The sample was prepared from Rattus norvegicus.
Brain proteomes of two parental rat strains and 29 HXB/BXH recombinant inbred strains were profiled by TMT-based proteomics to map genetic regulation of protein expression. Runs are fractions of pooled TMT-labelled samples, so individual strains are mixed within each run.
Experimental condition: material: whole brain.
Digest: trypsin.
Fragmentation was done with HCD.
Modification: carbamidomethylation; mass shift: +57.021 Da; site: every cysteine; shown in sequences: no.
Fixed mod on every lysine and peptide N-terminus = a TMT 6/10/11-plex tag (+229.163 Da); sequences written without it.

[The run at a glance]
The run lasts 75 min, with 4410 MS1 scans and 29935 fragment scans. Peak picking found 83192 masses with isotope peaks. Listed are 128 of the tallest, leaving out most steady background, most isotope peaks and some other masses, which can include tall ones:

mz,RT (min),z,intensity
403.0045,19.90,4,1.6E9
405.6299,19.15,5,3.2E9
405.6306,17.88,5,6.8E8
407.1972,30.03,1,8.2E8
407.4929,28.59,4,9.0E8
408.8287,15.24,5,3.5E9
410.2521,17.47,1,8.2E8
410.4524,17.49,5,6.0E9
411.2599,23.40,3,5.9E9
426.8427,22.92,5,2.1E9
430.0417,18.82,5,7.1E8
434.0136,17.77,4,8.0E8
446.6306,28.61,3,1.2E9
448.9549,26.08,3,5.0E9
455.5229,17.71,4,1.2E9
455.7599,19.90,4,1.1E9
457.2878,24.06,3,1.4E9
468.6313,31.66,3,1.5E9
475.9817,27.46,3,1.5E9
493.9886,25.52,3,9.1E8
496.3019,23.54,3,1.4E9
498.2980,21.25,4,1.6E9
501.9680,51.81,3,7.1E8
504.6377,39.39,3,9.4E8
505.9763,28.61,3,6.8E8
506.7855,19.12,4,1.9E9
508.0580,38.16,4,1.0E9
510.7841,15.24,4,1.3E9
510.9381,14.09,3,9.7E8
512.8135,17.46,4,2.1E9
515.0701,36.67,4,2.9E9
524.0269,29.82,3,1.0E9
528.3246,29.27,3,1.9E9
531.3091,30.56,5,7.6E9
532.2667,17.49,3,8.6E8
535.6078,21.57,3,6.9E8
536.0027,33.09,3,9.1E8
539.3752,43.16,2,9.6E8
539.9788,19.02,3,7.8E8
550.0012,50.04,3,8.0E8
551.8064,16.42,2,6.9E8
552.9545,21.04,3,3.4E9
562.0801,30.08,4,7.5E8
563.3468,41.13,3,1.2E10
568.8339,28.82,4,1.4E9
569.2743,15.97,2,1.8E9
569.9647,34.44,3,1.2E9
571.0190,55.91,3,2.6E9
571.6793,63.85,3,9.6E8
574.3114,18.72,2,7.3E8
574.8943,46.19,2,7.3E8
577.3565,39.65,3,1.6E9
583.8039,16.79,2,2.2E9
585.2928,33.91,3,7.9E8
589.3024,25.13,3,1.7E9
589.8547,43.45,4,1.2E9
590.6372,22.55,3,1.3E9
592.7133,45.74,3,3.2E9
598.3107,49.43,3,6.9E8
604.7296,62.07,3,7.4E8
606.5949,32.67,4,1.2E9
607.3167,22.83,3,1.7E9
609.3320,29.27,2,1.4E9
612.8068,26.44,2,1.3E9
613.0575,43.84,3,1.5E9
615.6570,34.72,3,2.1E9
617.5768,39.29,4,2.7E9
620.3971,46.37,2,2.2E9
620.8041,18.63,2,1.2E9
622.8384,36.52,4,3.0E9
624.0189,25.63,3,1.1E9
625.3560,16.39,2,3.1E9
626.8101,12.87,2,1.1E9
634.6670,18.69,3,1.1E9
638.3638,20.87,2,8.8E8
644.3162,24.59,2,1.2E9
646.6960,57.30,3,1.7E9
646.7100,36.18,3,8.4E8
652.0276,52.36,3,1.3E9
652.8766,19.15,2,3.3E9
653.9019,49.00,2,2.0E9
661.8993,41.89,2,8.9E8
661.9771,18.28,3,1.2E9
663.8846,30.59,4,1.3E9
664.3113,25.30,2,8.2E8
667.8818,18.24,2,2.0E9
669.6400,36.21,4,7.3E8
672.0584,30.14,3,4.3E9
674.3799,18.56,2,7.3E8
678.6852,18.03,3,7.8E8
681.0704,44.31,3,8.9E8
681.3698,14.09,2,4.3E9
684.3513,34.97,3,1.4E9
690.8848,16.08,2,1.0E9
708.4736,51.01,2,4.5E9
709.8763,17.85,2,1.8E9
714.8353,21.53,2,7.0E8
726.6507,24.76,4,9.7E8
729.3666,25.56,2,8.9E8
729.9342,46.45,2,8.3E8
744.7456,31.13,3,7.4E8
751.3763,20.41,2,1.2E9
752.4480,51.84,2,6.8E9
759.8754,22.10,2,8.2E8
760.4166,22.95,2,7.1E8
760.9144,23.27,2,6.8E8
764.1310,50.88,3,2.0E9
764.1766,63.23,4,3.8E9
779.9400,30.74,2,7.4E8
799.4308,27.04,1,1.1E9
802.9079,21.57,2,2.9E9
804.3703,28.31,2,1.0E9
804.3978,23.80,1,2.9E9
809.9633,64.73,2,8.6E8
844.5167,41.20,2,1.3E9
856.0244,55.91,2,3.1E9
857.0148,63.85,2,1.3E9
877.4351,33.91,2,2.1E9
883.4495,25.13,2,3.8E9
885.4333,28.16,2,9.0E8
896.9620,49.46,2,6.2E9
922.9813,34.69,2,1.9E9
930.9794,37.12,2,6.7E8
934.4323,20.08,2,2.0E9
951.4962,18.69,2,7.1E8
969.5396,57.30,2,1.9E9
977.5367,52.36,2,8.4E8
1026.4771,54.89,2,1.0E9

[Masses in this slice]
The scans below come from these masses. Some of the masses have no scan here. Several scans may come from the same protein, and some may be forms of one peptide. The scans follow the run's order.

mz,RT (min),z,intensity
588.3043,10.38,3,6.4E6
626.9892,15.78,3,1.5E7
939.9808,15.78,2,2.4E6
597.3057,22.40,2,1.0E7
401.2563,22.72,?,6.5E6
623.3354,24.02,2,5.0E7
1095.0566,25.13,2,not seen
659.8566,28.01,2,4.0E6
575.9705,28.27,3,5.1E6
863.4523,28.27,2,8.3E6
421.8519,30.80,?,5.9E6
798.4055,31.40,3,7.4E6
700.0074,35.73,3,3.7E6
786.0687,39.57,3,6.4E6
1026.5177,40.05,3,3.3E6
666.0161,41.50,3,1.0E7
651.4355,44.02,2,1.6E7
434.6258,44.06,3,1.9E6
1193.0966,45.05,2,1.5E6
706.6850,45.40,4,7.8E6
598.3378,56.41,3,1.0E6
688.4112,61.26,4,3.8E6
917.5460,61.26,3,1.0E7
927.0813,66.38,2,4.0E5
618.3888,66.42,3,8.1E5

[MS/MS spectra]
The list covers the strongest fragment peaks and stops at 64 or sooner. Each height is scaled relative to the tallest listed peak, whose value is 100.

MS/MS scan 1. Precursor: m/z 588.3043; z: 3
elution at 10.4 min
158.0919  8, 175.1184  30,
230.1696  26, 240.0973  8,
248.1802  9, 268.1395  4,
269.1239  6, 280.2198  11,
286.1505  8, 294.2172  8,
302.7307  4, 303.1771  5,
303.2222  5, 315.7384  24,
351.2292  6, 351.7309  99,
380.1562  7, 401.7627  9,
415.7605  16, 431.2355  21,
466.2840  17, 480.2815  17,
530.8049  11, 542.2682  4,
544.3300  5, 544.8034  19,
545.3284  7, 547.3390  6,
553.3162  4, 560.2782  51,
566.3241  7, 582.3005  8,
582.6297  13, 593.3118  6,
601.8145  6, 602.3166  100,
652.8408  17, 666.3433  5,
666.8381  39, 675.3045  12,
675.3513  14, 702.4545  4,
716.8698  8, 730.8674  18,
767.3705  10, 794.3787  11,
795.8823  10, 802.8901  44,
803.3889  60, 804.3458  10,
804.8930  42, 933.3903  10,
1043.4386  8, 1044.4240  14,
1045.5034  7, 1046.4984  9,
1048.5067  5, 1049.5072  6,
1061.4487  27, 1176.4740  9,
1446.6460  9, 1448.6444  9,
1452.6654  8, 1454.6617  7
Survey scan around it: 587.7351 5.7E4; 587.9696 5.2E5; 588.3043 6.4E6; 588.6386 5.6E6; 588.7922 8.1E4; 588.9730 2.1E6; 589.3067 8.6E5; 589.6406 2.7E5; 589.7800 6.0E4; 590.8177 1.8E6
Best match: KDQEEDEQQR
Chance of being right: 0.99
Competing matches: -
Source protein: Rab GTPase-binding effector protein 1 (Rabep1, O35550)
Matched peaks:
  158.09 y1-NH3
  175.12 y1
  230.17 whole tag
  286.15 y2-NH3
  294.22 b1++
  303.18 y2
  351.73 b2++
  415.76 b3++
  431.24 y3
  480.28 b4++
  542.27 y4-H2O
  544.80 b5++
  560.28 y4
  582.30 prec-H2O+++
  582.63 prec-NH3+++
  593.31 b6-H2O++
  602.32 b6++
  666.84 b7++
  675.30 y5
  702.45 b2
  730.87 b8++
  804.35 y6
  933.39 y7
  1043.44 y8-H2O
  1044.42 y8-NH3
  1061.45 y8
  1176.47 y9

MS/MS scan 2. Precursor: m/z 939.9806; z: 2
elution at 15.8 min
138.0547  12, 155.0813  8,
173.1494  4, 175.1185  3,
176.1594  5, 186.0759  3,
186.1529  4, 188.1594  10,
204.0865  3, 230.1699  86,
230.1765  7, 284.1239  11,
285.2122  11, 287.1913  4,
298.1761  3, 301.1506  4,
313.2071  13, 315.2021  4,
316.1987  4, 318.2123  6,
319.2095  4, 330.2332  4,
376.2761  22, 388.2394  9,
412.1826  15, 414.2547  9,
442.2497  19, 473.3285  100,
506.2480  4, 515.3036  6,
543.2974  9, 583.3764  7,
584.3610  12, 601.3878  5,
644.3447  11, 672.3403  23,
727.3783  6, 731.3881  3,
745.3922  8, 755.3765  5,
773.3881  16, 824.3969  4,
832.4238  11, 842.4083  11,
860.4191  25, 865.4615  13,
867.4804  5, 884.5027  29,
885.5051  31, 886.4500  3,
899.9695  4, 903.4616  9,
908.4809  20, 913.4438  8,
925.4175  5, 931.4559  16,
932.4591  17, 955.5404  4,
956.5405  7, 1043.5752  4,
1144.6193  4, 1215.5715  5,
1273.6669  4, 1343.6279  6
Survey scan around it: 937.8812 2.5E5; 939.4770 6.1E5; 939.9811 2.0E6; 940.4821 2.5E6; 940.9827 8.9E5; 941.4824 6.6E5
Best match: M[+15.9949]ETETSAPGEQPK
Chance of being right: 0.99
Competing matches: -
Source protein: Electrogenic sodium bicarbonate cotransporter 1 (Slc4a4, Q9JI66)
Matched peaks:
  230.17 whole tag
  284.12 internal-PGE
  376.28 y1
  412.18 internal-PGEQ
  442.25 b2-CH4SO
  473.33 y2
  506.25 b2
  543.30 b3-CH4SO
  583.38 y3-H2O
  584.36 y3-NH3
  601.39 y3
  672.34 b4-CH4SO
  773.39 b5-CH4SO
  860.42 b6-CH4SO
  867.48 y6-NH3
  884.50 y6
  885.51 y6 M+1
  931.46 b7-CH4SO
  932.46 b7-CH4SO M+1
  955.54 y7

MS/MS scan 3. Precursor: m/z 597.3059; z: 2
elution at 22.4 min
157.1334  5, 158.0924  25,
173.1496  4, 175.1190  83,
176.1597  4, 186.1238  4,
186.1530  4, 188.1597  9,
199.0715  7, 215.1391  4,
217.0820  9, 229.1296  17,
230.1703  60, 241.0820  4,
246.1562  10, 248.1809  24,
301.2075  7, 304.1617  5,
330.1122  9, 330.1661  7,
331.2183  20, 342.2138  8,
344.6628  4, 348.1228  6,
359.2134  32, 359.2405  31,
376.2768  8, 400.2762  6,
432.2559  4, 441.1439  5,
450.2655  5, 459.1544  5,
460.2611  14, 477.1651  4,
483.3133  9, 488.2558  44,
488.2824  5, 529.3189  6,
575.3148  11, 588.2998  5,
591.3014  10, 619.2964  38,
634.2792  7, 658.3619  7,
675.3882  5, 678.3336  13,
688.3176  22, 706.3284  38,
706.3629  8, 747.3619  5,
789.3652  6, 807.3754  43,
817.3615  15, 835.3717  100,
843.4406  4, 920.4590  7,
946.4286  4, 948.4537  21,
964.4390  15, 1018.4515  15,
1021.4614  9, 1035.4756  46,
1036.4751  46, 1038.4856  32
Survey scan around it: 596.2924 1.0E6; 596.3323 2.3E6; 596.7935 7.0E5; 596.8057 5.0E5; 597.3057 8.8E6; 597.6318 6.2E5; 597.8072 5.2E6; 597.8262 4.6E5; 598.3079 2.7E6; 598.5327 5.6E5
Best match: EEMSELAR
Chance of being right: 0.99
Competing matches: -
Source protein: Unconventional myosin-XVIIIa (Myo18a, D3ZFD0)
Matched peaks:
  158.09 y1-NH3
  175.12 y1
  199.07 internal-SE-H2O
  217.08 internal-SE
  229.13 y2-NH3
  230.17 whole tag
  246.16 y2
  330.11 internal-EMS-H2O
  330.17 internal-SEL
  331.22 a1
  342.21 y3-NH3
  348.12 internal-EMS
  359.21 b1
  359.24 y3
  460.26 a2
  477.17 internal-EMSE
  488.26 b2
  488.28 y4
  575.31 y5
  588.30 prec-H2O++
  591.30 a3
  619.30 b3
  678.33 a4
  688.32 b4-H2O
  706.33 b4
  706.36 y6
  807.38 a5
  817.36 b5-H2O
  835.37 b5
  920.46 a6
  948.45 b6

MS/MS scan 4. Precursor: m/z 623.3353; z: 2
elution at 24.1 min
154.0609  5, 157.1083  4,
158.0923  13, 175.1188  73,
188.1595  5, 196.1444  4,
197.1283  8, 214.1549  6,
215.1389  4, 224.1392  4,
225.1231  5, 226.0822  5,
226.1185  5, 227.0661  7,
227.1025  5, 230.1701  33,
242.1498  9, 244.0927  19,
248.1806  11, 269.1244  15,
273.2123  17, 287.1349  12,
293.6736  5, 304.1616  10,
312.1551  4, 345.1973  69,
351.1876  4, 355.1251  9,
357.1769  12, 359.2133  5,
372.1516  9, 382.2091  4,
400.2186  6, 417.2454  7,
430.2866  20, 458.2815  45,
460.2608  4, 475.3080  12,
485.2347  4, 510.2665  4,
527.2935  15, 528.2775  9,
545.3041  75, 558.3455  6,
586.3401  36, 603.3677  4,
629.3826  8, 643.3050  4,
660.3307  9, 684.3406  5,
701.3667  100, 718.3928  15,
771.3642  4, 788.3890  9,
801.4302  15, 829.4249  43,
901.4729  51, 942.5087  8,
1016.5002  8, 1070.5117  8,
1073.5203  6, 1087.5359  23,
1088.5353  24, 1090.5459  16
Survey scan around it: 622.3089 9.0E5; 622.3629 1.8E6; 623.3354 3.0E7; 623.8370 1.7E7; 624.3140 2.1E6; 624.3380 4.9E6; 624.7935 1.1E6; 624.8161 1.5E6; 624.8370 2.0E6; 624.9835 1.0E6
Best match: DIQDQLER
Chance of being right: 0.99
Competing matches: -
Source protein: Cyclin-dependent kinase 14 (Cdk14, A0A8I6A7V5)
Matched peaks:
  157.11 y1-H2O
  158.09 y1-NH3
  175.12 y1
  214.15 internal-IQ-CO
  230.17 whole tag
  242.15 internal-IQ
  244.09 internal-QD
  287.13 y2-NH3
  304.16 y2
  345.20 b1
  357.18 internal-IQD
  372.15 internal-QDQ
  400.22 y3-NH3
  417.25 y3
  430.29 a2
  458.28 b2
  485.23 internal-IQDQ
  527.29 y4-H2O
  528.28 y4-NH3
  545.30 y4
  558.35 a3
  586.34 b3
  643.31 y5-NH3
  660.33 y5
  684.34 b4-NH3
  701.37 b4
  771.36 y6-NH3
  788.39 y6
  801.43 a5
  829.42 b5
  901.47 y7
  942.51 b6

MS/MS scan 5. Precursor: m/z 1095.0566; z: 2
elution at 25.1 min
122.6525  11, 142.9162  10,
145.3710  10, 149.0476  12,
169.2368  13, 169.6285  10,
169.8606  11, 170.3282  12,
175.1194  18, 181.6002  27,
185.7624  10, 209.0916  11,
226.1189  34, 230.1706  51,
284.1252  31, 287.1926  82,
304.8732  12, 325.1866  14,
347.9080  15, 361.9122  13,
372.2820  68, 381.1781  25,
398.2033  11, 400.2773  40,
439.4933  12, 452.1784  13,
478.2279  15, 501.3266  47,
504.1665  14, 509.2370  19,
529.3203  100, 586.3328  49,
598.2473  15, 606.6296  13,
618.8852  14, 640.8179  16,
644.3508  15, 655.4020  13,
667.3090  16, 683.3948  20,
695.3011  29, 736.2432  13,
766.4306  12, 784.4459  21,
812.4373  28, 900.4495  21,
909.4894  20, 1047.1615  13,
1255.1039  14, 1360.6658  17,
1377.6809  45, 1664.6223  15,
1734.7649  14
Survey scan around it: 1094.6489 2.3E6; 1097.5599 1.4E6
Best match: GLEPGEPPPGEQGEPQVSR
Chance of being right: 0.99
Competing matches: -
Source protein: Uncharacterized protein C9orf40 homolog (Q66H24)
Matched peaks:
  175.12 y1
  226.12 internal-PQ
  230.17 whole tag
  284.13 internal-EPG
  287.19 b1
  325.19 internal-PQV
  372.28 a2
  381.18 internal-PGEP
  400.28 b2
  478.23 internal-PGEPP
  501.33 a3
  509.24 internal-PPGEQ
  529.32 b3
  586.33 y5
  598.25 internal-PGEQGE
  640.82 y12++
  655.40 a5
  683.39 b5
  784.45 a6
  812.44 b6
  900.45 y8
  909.49 b7
  1360.67 y13-NH3
  1377.68 y13

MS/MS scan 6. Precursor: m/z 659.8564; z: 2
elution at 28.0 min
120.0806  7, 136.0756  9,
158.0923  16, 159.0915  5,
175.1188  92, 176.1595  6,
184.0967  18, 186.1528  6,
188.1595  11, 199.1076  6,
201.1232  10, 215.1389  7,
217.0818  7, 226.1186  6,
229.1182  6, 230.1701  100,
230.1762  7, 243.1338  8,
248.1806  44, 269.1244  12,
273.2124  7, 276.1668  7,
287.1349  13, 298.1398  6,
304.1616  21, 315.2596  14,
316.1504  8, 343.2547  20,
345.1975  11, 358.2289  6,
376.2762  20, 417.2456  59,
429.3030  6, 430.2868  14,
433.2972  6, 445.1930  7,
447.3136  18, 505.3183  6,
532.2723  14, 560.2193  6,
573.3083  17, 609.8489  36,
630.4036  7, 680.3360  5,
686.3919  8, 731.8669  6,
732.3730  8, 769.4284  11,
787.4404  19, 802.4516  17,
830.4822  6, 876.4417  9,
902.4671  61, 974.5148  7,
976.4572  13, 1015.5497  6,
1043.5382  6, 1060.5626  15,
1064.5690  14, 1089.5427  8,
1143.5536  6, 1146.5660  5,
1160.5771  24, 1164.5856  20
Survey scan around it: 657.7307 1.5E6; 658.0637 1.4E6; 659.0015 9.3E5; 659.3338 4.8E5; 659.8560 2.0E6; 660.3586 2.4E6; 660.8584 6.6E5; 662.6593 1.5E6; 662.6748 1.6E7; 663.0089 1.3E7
Best match: VTLDEDLER
Chance of being right: 0.95
Competing matches: -
Source protein: von Willebrand factor A domain containing 5B1 (Vwa5b1, D3ZP60)
Matched peaks:
  158.09 y1-NH3
  175.12 y1
  230.17 whole tag
  287.13 y2-NH3
  304.16 y2
  417.25 y3
  430.29 b2
  532.27 y4
  769.43 b5-H2O
  787.44 b5
  902.47 b6
  1015.55 b7

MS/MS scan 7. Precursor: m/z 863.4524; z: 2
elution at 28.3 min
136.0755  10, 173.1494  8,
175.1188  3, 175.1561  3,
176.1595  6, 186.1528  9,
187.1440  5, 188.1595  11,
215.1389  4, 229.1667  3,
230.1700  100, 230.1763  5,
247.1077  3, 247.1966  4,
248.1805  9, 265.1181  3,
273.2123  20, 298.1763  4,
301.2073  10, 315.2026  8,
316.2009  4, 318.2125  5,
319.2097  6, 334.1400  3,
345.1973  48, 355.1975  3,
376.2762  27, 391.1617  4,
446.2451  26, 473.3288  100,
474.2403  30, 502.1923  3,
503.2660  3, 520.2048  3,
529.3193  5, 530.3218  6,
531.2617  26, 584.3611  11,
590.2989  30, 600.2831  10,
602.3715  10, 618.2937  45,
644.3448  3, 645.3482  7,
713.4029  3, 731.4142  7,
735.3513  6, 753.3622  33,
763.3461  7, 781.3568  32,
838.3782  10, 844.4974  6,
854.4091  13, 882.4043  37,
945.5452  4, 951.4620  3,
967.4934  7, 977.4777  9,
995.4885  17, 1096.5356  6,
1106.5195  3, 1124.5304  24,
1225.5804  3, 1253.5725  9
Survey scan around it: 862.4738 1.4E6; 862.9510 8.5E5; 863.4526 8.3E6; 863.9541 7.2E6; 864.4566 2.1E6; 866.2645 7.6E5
Best match: DEGSYTLEEPK
Chance of being right: 0.99
Competing matches: -
Source protein: Syndecan-3 (Sdc3, P33671)
Matched peaks:
  136.08 imm. Y
  187.14 internal-TL-CO
  215.14 internal-TL
  230.17 whole tag
  247.11 internal-YT-H2O
  265.12 internal-YT
  345.20 b1
  376.28 y1
  446.25 a2
  473.33 y2
  474.24 b2
  503.27 a3
  531.26 b3
  584.36 y3-H2O
  590.30 a4
  600.28 b4-H2O
  602.37 y3
  618.29 b4
  713.40 y4-H2O
  731.41 y4
  753.36 a5
  763.35 b5-H2O
  781.36 b5
  844.50 y5
  854.41 a6
  882.40 b6
  945.55 y6
  967.49 a7
  977.48 b7-H2O
  995.49 b7
  1096.54 a8
  1106.52 b8-H2O
  1124.53 b8
  1225.58 a9
  1253.57 b9

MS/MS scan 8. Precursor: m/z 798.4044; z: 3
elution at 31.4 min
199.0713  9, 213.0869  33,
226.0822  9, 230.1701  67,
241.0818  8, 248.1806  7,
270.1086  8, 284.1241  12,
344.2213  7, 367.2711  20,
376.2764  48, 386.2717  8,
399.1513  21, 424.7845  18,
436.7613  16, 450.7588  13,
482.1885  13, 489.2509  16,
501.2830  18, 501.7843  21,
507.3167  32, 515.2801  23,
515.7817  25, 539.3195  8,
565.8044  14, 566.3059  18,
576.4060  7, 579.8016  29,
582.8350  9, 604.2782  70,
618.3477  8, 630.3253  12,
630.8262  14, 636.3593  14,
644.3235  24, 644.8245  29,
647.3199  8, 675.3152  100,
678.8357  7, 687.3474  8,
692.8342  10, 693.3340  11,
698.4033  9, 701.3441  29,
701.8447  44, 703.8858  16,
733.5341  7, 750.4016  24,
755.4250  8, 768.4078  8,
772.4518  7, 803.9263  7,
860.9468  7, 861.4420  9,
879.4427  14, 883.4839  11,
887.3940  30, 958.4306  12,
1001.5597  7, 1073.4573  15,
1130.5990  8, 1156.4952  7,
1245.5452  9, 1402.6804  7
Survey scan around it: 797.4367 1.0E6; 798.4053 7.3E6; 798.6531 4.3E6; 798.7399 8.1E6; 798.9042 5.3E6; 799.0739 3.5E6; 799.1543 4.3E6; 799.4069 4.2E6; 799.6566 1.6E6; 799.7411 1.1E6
Best match: RLSEGQEEENLENEMK
Chance of being right: 0.99
Competing matches: -
Source protein: Rab GTPase-binding effector protein 1 (Rabep1, O35550)
Matched peaks:
  230.17 whole tag
  376.28 y1
  386.27 b1
  450.76 b6++
  507.32 y2
  515.28 b7++
  515.78 b7++ M+1
  579.80 b8++
  618.35 y3-H2O
  636.36 y3
  644.32 b9++
  644.82 b9++ M+1
  692.83 b10-NH3++
  693.33 b10-NH3++ M+1
  698.40 b4-NH3
  701.34 b10++
  701.84 b10++ M+1
  750.40 y4
  755.43 b5-NH3
  772.45 b5
  861.44 y5-H2O
  879.44 y5
  883.48 b6-NH3

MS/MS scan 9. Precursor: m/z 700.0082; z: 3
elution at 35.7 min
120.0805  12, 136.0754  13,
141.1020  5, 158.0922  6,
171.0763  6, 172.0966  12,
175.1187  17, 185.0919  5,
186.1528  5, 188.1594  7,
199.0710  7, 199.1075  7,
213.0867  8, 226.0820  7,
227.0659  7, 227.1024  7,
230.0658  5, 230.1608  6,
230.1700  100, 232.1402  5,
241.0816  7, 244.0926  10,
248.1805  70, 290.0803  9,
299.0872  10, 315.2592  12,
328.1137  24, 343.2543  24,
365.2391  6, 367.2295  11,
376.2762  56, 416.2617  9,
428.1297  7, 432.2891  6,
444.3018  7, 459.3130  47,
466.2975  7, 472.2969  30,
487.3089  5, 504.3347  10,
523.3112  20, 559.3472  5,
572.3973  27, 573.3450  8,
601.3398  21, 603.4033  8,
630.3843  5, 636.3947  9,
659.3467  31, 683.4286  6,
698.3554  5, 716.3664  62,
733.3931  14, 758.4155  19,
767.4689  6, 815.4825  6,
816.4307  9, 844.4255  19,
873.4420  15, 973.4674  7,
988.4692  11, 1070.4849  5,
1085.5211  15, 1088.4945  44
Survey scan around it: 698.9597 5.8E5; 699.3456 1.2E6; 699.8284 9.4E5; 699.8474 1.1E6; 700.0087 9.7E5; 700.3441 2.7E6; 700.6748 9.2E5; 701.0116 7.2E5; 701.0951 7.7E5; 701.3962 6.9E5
Best match: LEEDQEDMNELM[+15.9949]K
Chance of being right: 0.99
Competing matches: -
Source protein: Unconventional myosin-XVIIIa (Myo18a, D3ZFD0)
Matched peaks:
  230.17 whole tag
  315.26 a1
  343.25 b1
  376.28 y1
  444.30 a2
  459.31 y2-CH4SO
  472.30 b2
  523.31 y2
  572.40 y3-CH4SO
  573.35 a3
  601.34 b3
  636.39 y3
  698.36 b4-H2O
  716.37 b4
  815.48 y5-CH4SO
  816.43 a5
  844.43 b5
  973.47 b6
  1070.48 b7-H2O
  1088.49 b7

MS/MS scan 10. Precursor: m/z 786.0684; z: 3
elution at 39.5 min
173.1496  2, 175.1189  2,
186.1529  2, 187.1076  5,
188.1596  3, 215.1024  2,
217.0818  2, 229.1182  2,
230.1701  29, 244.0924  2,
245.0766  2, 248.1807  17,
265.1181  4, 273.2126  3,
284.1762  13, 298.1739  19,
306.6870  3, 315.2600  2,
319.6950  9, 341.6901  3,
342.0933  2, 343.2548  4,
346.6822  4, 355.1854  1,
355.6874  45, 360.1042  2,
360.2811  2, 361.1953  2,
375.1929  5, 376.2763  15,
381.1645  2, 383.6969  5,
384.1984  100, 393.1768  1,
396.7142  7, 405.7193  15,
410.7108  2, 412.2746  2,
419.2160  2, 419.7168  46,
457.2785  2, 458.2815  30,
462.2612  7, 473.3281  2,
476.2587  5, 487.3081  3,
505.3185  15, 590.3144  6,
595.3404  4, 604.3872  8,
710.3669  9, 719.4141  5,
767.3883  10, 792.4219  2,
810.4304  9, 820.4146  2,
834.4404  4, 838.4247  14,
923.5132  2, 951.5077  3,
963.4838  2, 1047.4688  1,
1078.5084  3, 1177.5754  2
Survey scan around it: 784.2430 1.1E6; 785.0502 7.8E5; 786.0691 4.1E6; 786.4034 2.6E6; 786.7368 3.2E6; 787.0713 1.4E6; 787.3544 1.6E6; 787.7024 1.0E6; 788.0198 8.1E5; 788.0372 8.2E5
Best match: LDHDGAILDVDEDDVEK
Chance of being right: 0.99
Competing matches: -
Source protein: Unconventional myosin-XVIIIa (Myo18a, D3ZFD0)
Matched peaks:
  187.11 internal-DV-CO
  215.10 internal-DV
  217.08 internal-DE-CO
  229.12 internal-LD
  230.17 whole tag
  244.09 internal-DGA
  245.08 internal-DE
  298.17 b3++
  315.26 a1
  342.09 internal-DED-H2O
  343.25 b1
  346.68 b4-H2O++
  355.69 b4++
  360.10 internal-DED
  375.19 b5-H2O++
  376.28 y1
  384.20 b5++
  410.71 b6-H2O++
  419.72 b6++
  458.28 b2
  476.26 b7++
  487.31 y2-H2O
  505.32 y2
  590.31 b9++
  595.34 b3
  604.39 y3
  710.37 b4
  719.41 y4
  767.39 b5
  810.43 a6
  820.41 b6-H2O
  834.44 y5
  838.42 b6
  923.51 a7
  951.51 b7
  963.48 y6
  1078.51 y7
  1177.58 y8

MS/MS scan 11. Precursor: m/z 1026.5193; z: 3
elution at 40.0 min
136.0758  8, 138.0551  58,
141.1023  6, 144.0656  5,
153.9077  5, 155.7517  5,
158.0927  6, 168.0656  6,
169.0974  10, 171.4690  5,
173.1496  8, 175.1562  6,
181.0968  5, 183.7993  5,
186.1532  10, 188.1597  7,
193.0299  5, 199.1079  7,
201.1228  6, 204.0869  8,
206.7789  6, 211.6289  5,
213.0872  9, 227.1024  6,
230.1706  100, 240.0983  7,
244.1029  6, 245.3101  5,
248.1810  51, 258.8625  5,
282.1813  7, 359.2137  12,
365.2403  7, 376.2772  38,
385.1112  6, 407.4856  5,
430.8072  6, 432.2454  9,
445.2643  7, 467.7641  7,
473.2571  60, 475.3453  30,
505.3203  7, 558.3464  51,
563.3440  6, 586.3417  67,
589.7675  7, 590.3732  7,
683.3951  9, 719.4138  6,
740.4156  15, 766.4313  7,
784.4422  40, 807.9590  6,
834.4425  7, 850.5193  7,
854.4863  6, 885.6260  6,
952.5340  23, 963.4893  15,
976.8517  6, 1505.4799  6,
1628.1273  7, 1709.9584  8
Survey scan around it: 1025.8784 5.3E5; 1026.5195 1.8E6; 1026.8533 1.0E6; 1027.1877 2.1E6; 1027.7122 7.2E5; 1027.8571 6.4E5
Best match: ENIPTPALESTESSNTTIEDEDVK
Chance of being right: 0.99
Competing matches: -
Source protein: a variant or close relative of Calcium/calmodulin-dependent protein kinase type II subunit delta (Camk2d, P15791)
Matched peaks:
  141.10 internal-PA-CO
  169.10 internal-PA
  181.10 internal-PT-H2O
  199.11 internal-PT
  230.17 whole tag
  282.18 internal-PAL
  359.21 b1
  376.28 y1
  445.26 a2
  473.26 b2
  475.35 y2
  558.35 a3
  586.34 b3
  590.37 y3
  683.40 b4
  719.41 y4
  766.43 b5-H2O
  784.44 b5
  834.44 y5
  952.53 b7
  963.49 y6

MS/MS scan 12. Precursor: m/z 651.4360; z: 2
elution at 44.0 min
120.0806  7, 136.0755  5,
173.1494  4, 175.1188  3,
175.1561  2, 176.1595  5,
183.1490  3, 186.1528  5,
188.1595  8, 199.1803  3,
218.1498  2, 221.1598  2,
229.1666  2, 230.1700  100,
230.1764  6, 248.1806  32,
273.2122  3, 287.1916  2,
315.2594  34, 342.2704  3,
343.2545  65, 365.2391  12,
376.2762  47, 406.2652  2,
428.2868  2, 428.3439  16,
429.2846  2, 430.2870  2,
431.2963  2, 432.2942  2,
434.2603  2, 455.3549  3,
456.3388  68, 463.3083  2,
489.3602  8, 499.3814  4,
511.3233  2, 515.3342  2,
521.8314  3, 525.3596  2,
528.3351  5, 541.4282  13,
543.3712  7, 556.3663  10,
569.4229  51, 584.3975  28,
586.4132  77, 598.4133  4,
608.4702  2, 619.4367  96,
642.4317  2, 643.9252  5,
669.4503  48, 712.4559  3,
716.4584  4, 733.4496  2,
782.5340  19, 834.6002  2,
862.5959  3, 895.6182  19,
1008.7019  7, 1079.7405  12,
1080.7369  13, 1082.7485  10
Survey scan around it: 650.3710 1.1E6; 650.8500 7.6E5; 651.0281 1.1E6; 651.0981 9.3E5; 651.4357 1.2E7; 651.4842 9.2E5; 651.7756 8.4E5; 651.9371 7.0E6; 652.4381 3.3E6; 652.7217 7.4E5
Best match: LLLM[+15.9949]PLK
Chance of being right: 0.99
Competing matches: -
Source protein: Electrogenic sodium bicarbonate cotransporter 1 (Slc4a4, Q9JI66)
Matched peaks:
  230.17 whole tag
  315.26 a1
  343.25 b1
  376.28 y1
  428.34 a2
  456.34 b2
  489.36 y2
  541.43 a3
  569.42 b3
  586.41 y3
  619.44 prec-CH4SO++
  642.43 prec-H2O++
  669.45 y4-CH4SO
  716.46 b4
  733.45 y4
  782.53 y5-CH4SO
  862.60 b6-CH4SO
  895.62 y6-CH4SO

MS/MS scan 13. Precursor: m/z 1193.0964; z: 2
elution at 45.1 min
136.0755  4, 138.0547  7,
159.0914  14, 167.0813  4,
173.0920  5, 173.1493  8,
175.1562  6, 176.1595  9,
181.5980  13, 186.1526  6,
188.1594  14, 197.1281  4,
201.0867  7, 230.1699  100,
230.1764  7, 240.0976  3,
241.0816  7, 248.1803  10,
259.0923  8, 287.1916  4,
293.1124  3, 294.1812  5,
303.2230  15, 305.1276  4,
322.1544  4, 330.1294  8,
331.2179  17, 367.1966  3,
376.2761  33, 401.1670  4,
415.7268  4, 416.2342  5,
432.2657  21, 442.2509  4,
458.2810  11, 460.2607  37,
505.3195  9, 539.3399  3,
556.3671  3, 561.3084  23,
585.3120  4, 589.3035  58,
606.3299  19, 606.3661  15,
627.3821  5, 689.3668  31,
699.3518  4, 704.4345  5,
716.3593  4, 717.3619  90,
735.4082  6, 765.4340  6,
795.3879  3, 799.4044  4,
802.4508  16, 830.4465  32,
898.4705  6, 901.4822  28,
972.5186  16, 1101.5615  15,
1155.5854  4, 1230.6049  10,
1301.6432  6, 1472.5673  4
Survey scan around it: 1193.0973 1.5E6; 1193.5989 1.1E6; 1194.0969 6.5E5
Best match: TEEQIAAEEAWYETEK
Chance of being right: 0.99
Competing matches: -
Source protein: Unconventional myosin-XVIIIa (Myo18a, D3ZFD0)
Matched peaks:
  136.08 imm. Y
  159.09 imm. W
  173.09 internal-AE-CO
  201.09 internal-AE
  230.17 whole tag
  241.08 internal-EE-H2O
  259.09 internal-EE
  293.11 internal-YE
  303.22 a1
  330.13 internal-AEE
  331.22 b1
  376.28 y1
  401.17 internal-AAEE
  432.27 a2
  442.25 b2-H2O
  460.26 b2
  505.32 y2
  561.31 a3
  589.30 b3
  606.37 y3
  689.37 a4
  699.35 b4-H2O
  717.36 b4
  735.41 y4
  802.45 a5
  830.45 b5
  898.47 y5
  901.48 b6
  972.52 b7
  1101.56 b8
  1155.59 y7
  1230.60 b9
  1301.64 b10

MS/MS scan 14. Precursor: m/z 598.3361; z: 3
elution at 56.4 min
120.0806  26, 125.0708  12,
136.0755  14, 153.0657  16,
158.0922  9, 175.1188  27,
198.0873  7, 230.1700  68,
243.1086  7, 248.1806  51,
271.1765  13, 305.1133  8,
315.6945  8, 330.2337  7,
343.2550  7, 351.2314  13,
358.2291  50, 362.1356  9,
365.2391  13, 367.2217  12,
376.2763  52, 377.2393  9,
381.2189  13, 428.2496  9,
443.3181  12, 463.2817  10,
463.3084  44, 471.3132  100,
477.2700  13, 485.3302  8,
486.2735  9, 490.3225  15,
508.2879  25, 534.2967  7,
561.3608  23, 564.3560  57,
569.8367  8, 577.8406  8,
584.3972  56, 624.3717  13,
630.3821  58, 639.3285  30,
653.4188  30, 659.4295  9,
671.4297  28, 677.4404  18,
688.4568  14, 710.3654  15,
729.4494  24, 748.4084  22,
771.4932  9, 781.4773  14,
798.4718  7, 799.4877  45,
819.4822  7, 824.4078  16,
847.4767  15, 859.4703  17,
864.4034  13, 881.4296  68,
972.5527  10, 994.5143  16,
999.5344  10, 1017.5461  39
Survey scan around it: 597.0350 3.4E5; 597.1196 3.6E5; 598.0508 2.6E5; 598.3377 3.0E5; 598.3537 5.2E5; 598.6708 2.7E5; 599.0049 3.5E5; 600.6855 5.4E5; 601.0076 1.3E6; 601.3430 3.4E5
Best match: QLLSQIGNAMGYIR
Chance of being right: 0.99
Competing matches: -
Source protein: WASH complex subunit 4 (Washc4, A0ABK0LHS6)
Matched peaks:
  136.08 imm. Y
  158.09 y1-NH3
  175.12 y1
  230.17 whole tag
  243.11 internal-GNA
  271.18 y2-NH3
  330.23 a1
  358.23 b1
  443.32 a2
  471.31 b2
  508.29 y4
  584.40 b3
  639.33 y5
  653.42 b4-H2O
  671.43 b4
  710.37 y6
  771.49 a5
  781.48 b5-H2O
  799.49 b5
  824.41 y7
  864.40 y8-NH3
  881.43 y8
  994.51 y9

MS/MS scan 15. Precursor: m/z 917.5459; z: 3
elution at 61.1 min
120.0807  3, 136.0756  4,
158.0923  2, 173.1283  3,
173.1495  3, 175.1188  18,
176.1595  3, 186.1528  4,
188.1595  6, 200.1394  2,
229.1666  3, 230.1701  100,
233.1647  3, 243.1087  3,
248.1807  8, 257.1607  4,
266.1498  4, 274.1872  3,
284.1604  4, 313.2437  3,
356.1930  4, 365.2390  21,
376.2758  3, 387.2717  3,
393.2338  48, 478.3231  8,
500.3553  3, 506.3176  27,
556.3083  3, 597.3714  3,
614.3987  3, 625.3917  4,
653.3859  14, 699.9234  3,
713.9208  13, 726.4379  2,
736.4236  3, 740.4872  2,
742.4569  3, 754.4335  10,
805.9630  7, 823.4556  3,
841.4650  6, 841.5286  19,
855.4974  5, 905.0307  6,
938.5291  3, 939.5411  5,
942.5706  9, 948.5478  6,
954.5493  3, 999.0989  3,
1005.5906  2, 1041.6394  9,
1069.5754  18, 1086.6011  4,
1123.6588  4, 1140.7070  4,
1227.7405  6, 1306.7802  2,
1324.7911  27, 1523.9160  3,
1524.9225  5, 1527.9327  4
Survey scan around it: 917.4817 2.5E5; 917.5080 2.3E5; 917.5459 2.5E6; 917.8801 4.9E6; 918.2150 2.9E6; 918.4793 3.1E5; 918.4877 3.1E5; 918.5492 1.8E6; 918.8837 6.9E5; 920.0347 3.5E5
Best match: YIFTSLDKPSVVSLQNLIVR
Chance of being right: 0.99
Competing matches: -
Source protein: Rho guanine nucleotide exchange factor 2 (Arhgef2, Q5FVC2)
Matched peaks:
  120.08 imm. F
  136.08 imm. Y
  158.09 y1-NH3
  175.12 y1
  230.17 whole tag
  243.11 internal-QN
  257.16 y2-NH3
  266.15 internal-PSV-H2O
  274.19 y2
  284.16 internal-PSV
  356.19 internal-LQN
  365.24 a1
  387.27 y3
  393.23 b1
  478.32 a2
  500.36 y4
  506.32 b2
  597.37 y5-NH3
  614.40 y5
  625.39 a3
  653.39 b3
  713.92 b8++
  726.44 a4
  736.42 b4-H2O
  742.46 y6
  754.43 b4
  805.96 b10++
  823.46 b5-H2O
  841.47 b5
  841.53 y13++
  855.50 b11++
  905.03 b12++
  939.54 b13-H2O++
  942.57 y8
  948.55 b13++
  954.55 b6
  999.10 y16++
  1041.64 y9
  1069.58 b7
  1140.71 y10
  1227.74 y11
  1306.78 y12-H2O
  1324.79 y12

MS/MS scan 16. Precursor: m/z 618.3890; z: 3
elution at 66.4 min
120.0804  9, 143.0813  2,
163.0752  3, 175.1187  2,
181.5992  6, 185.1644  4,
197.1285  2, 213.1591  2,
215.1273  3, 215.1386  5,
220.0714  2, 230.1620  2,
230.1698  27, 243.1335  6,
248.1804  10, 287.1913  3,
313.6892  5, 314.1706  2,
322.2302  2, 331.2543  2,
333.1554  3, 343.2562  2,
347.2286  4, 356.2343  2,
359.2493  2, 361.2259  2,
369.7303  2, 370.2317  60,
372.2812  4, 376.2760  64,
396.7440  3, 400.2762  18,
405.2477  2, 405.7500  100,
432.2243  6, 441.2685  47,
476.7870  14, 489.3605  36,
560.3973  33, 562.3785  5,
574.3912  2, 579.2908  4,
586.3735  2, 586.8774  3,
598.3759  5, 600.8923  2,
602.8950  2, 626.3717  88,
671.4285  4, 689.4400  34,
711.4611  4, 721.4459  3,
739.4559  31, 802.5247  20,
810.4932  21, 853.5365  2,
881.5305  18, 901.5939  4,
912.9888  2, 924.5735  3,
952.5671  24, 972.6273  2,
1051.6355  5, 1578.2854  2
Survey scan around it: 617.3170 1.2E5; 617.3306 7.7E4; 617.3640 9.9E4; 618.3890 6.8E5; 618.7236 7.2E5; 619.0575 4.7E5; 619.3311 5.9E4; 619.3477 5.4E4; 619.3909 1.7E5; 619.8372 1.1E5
Best match: GLPEIAAAVLEALK
Chance of being right: 0.99
Competing matches: -
Source protein: Probable gluconokinase (Idnk, Q32PY9)
Matched peaks:
  143.08 internal-AA
  185.16 internal-VL-CO
  213.16 internal-VL
  215.14 internal-EI-CO
  230.17 whole tag
  243.13 internal-EI
  287.19 b1
  314.17 internal-EIA
  359.25 y1-NH3
  372.28 a2
  376.28 y1
  400.28 b2
  489.36 y2
  560.40 y3
  598.38 a4
  626.37 b4
  671.43 y4-H2O
  689.44 y4
  711.46 a5
  721.45 b5-H2O
  739.46 b5
  802.52 y5
  810.49 b6
  853.54 a7
  881.53 b7
  901.59 y6
  924.57 a8
  952.57 b8
  972.63 y7
  1051.64 b9

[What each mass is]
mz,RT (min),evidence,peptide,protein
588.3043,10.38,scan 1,KDQEEDEQQR,Rabep1
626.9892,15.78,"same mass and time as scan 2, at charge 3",M[+15.9949]ETETSAPGEQPK,Slc4a4
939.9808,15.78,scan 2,M[+15.9949]ETETSAPGEQPK,Slc4a4
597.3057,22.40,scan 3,EEMSELAR,Myo18a
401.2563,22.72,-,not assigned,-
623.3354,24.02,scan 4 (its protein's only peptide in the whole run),DIQDQLER,Cdk14 (rests on one peptide)
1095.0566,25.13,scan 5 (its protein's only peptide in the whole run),GLEPGEPPPGEQGEPQVSR,Uncharacterized protein C9orf40 homolog (Q66H24) (rests on one peptide)
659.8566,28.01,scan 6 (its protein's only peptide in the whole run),VTLDEDLER,Vwa5b1 (rests on one peptide)
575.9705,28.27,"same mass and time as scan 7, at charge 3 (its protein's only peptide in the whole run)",DEGSYTLEEPK,Sdc3 (rests on one peptide)
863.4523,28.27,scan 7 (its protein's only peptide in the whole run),DEGSYTLEEPK,Sdc3 (rests on one peptide)
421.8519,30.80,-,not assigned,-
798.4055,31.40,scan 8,RLSEGQEEENLENEMK,Rabep1
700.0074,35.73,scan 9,LEEDQEDMNELM[+15.9949]K,Myo18a
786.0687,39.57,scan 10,LDHDGAILDVDEDDVEK,Myo18a
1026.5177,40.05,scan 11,ENIPTPALESTESSNTTIEDEDVK,a variant or close relative of Camk2d
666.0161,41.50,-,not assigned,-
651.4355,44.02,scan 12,LLLM[+15.9949]PLK,Slc4a4
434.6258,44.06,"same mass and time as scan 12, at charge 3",LLLM[+15.9949]PLK,Slc4a4
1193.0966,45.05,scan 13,TEEQIAAEEAWYETEK,Myo18a
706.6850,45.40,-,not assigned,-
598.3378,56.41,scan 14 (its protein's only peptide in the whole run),QLLSQIGNAMGYIR,Washc4 (rests on one peptide)
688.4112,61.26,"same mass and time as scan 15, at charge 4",YIFTSLDKPSVVSLQNLIVR,Arhgef2
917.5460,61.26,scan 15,YIFTSLDKPSVVSLQNLIVR,Arhgef2
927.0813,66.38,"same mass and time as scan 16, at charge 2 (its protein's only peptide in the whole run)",GLPEIAAAVLEALK,Idnk (rests on one peptide)
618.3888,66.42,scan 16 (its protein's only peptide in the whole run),GLPEIAAAVLEALK,Idnk (rests on one peptide)

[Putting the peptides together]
- Scans 1 and 8: 2 peptides of Rab GTPase-binding effector protein 1 (Rabep1, O35550). These scans cover residues 160-175 and 319-328 of its 862 residues.
- Scans 2 and 12: 2 peptides of Electrogenic sodium bicarbonate cotransporter 1 (Slc4a4, Q9JI66). These scans cover residues 857-869 and 928-934 of its 1079 residues.
- Scans 3, 9, 10 and 13: 4 peptides of Unconventional myosin-XVIIIa (Myo18a, D3ZFD0). These scans cover residues 336-351, 382-398, 1738-1750 and 1875-1882 of its 2044 residues.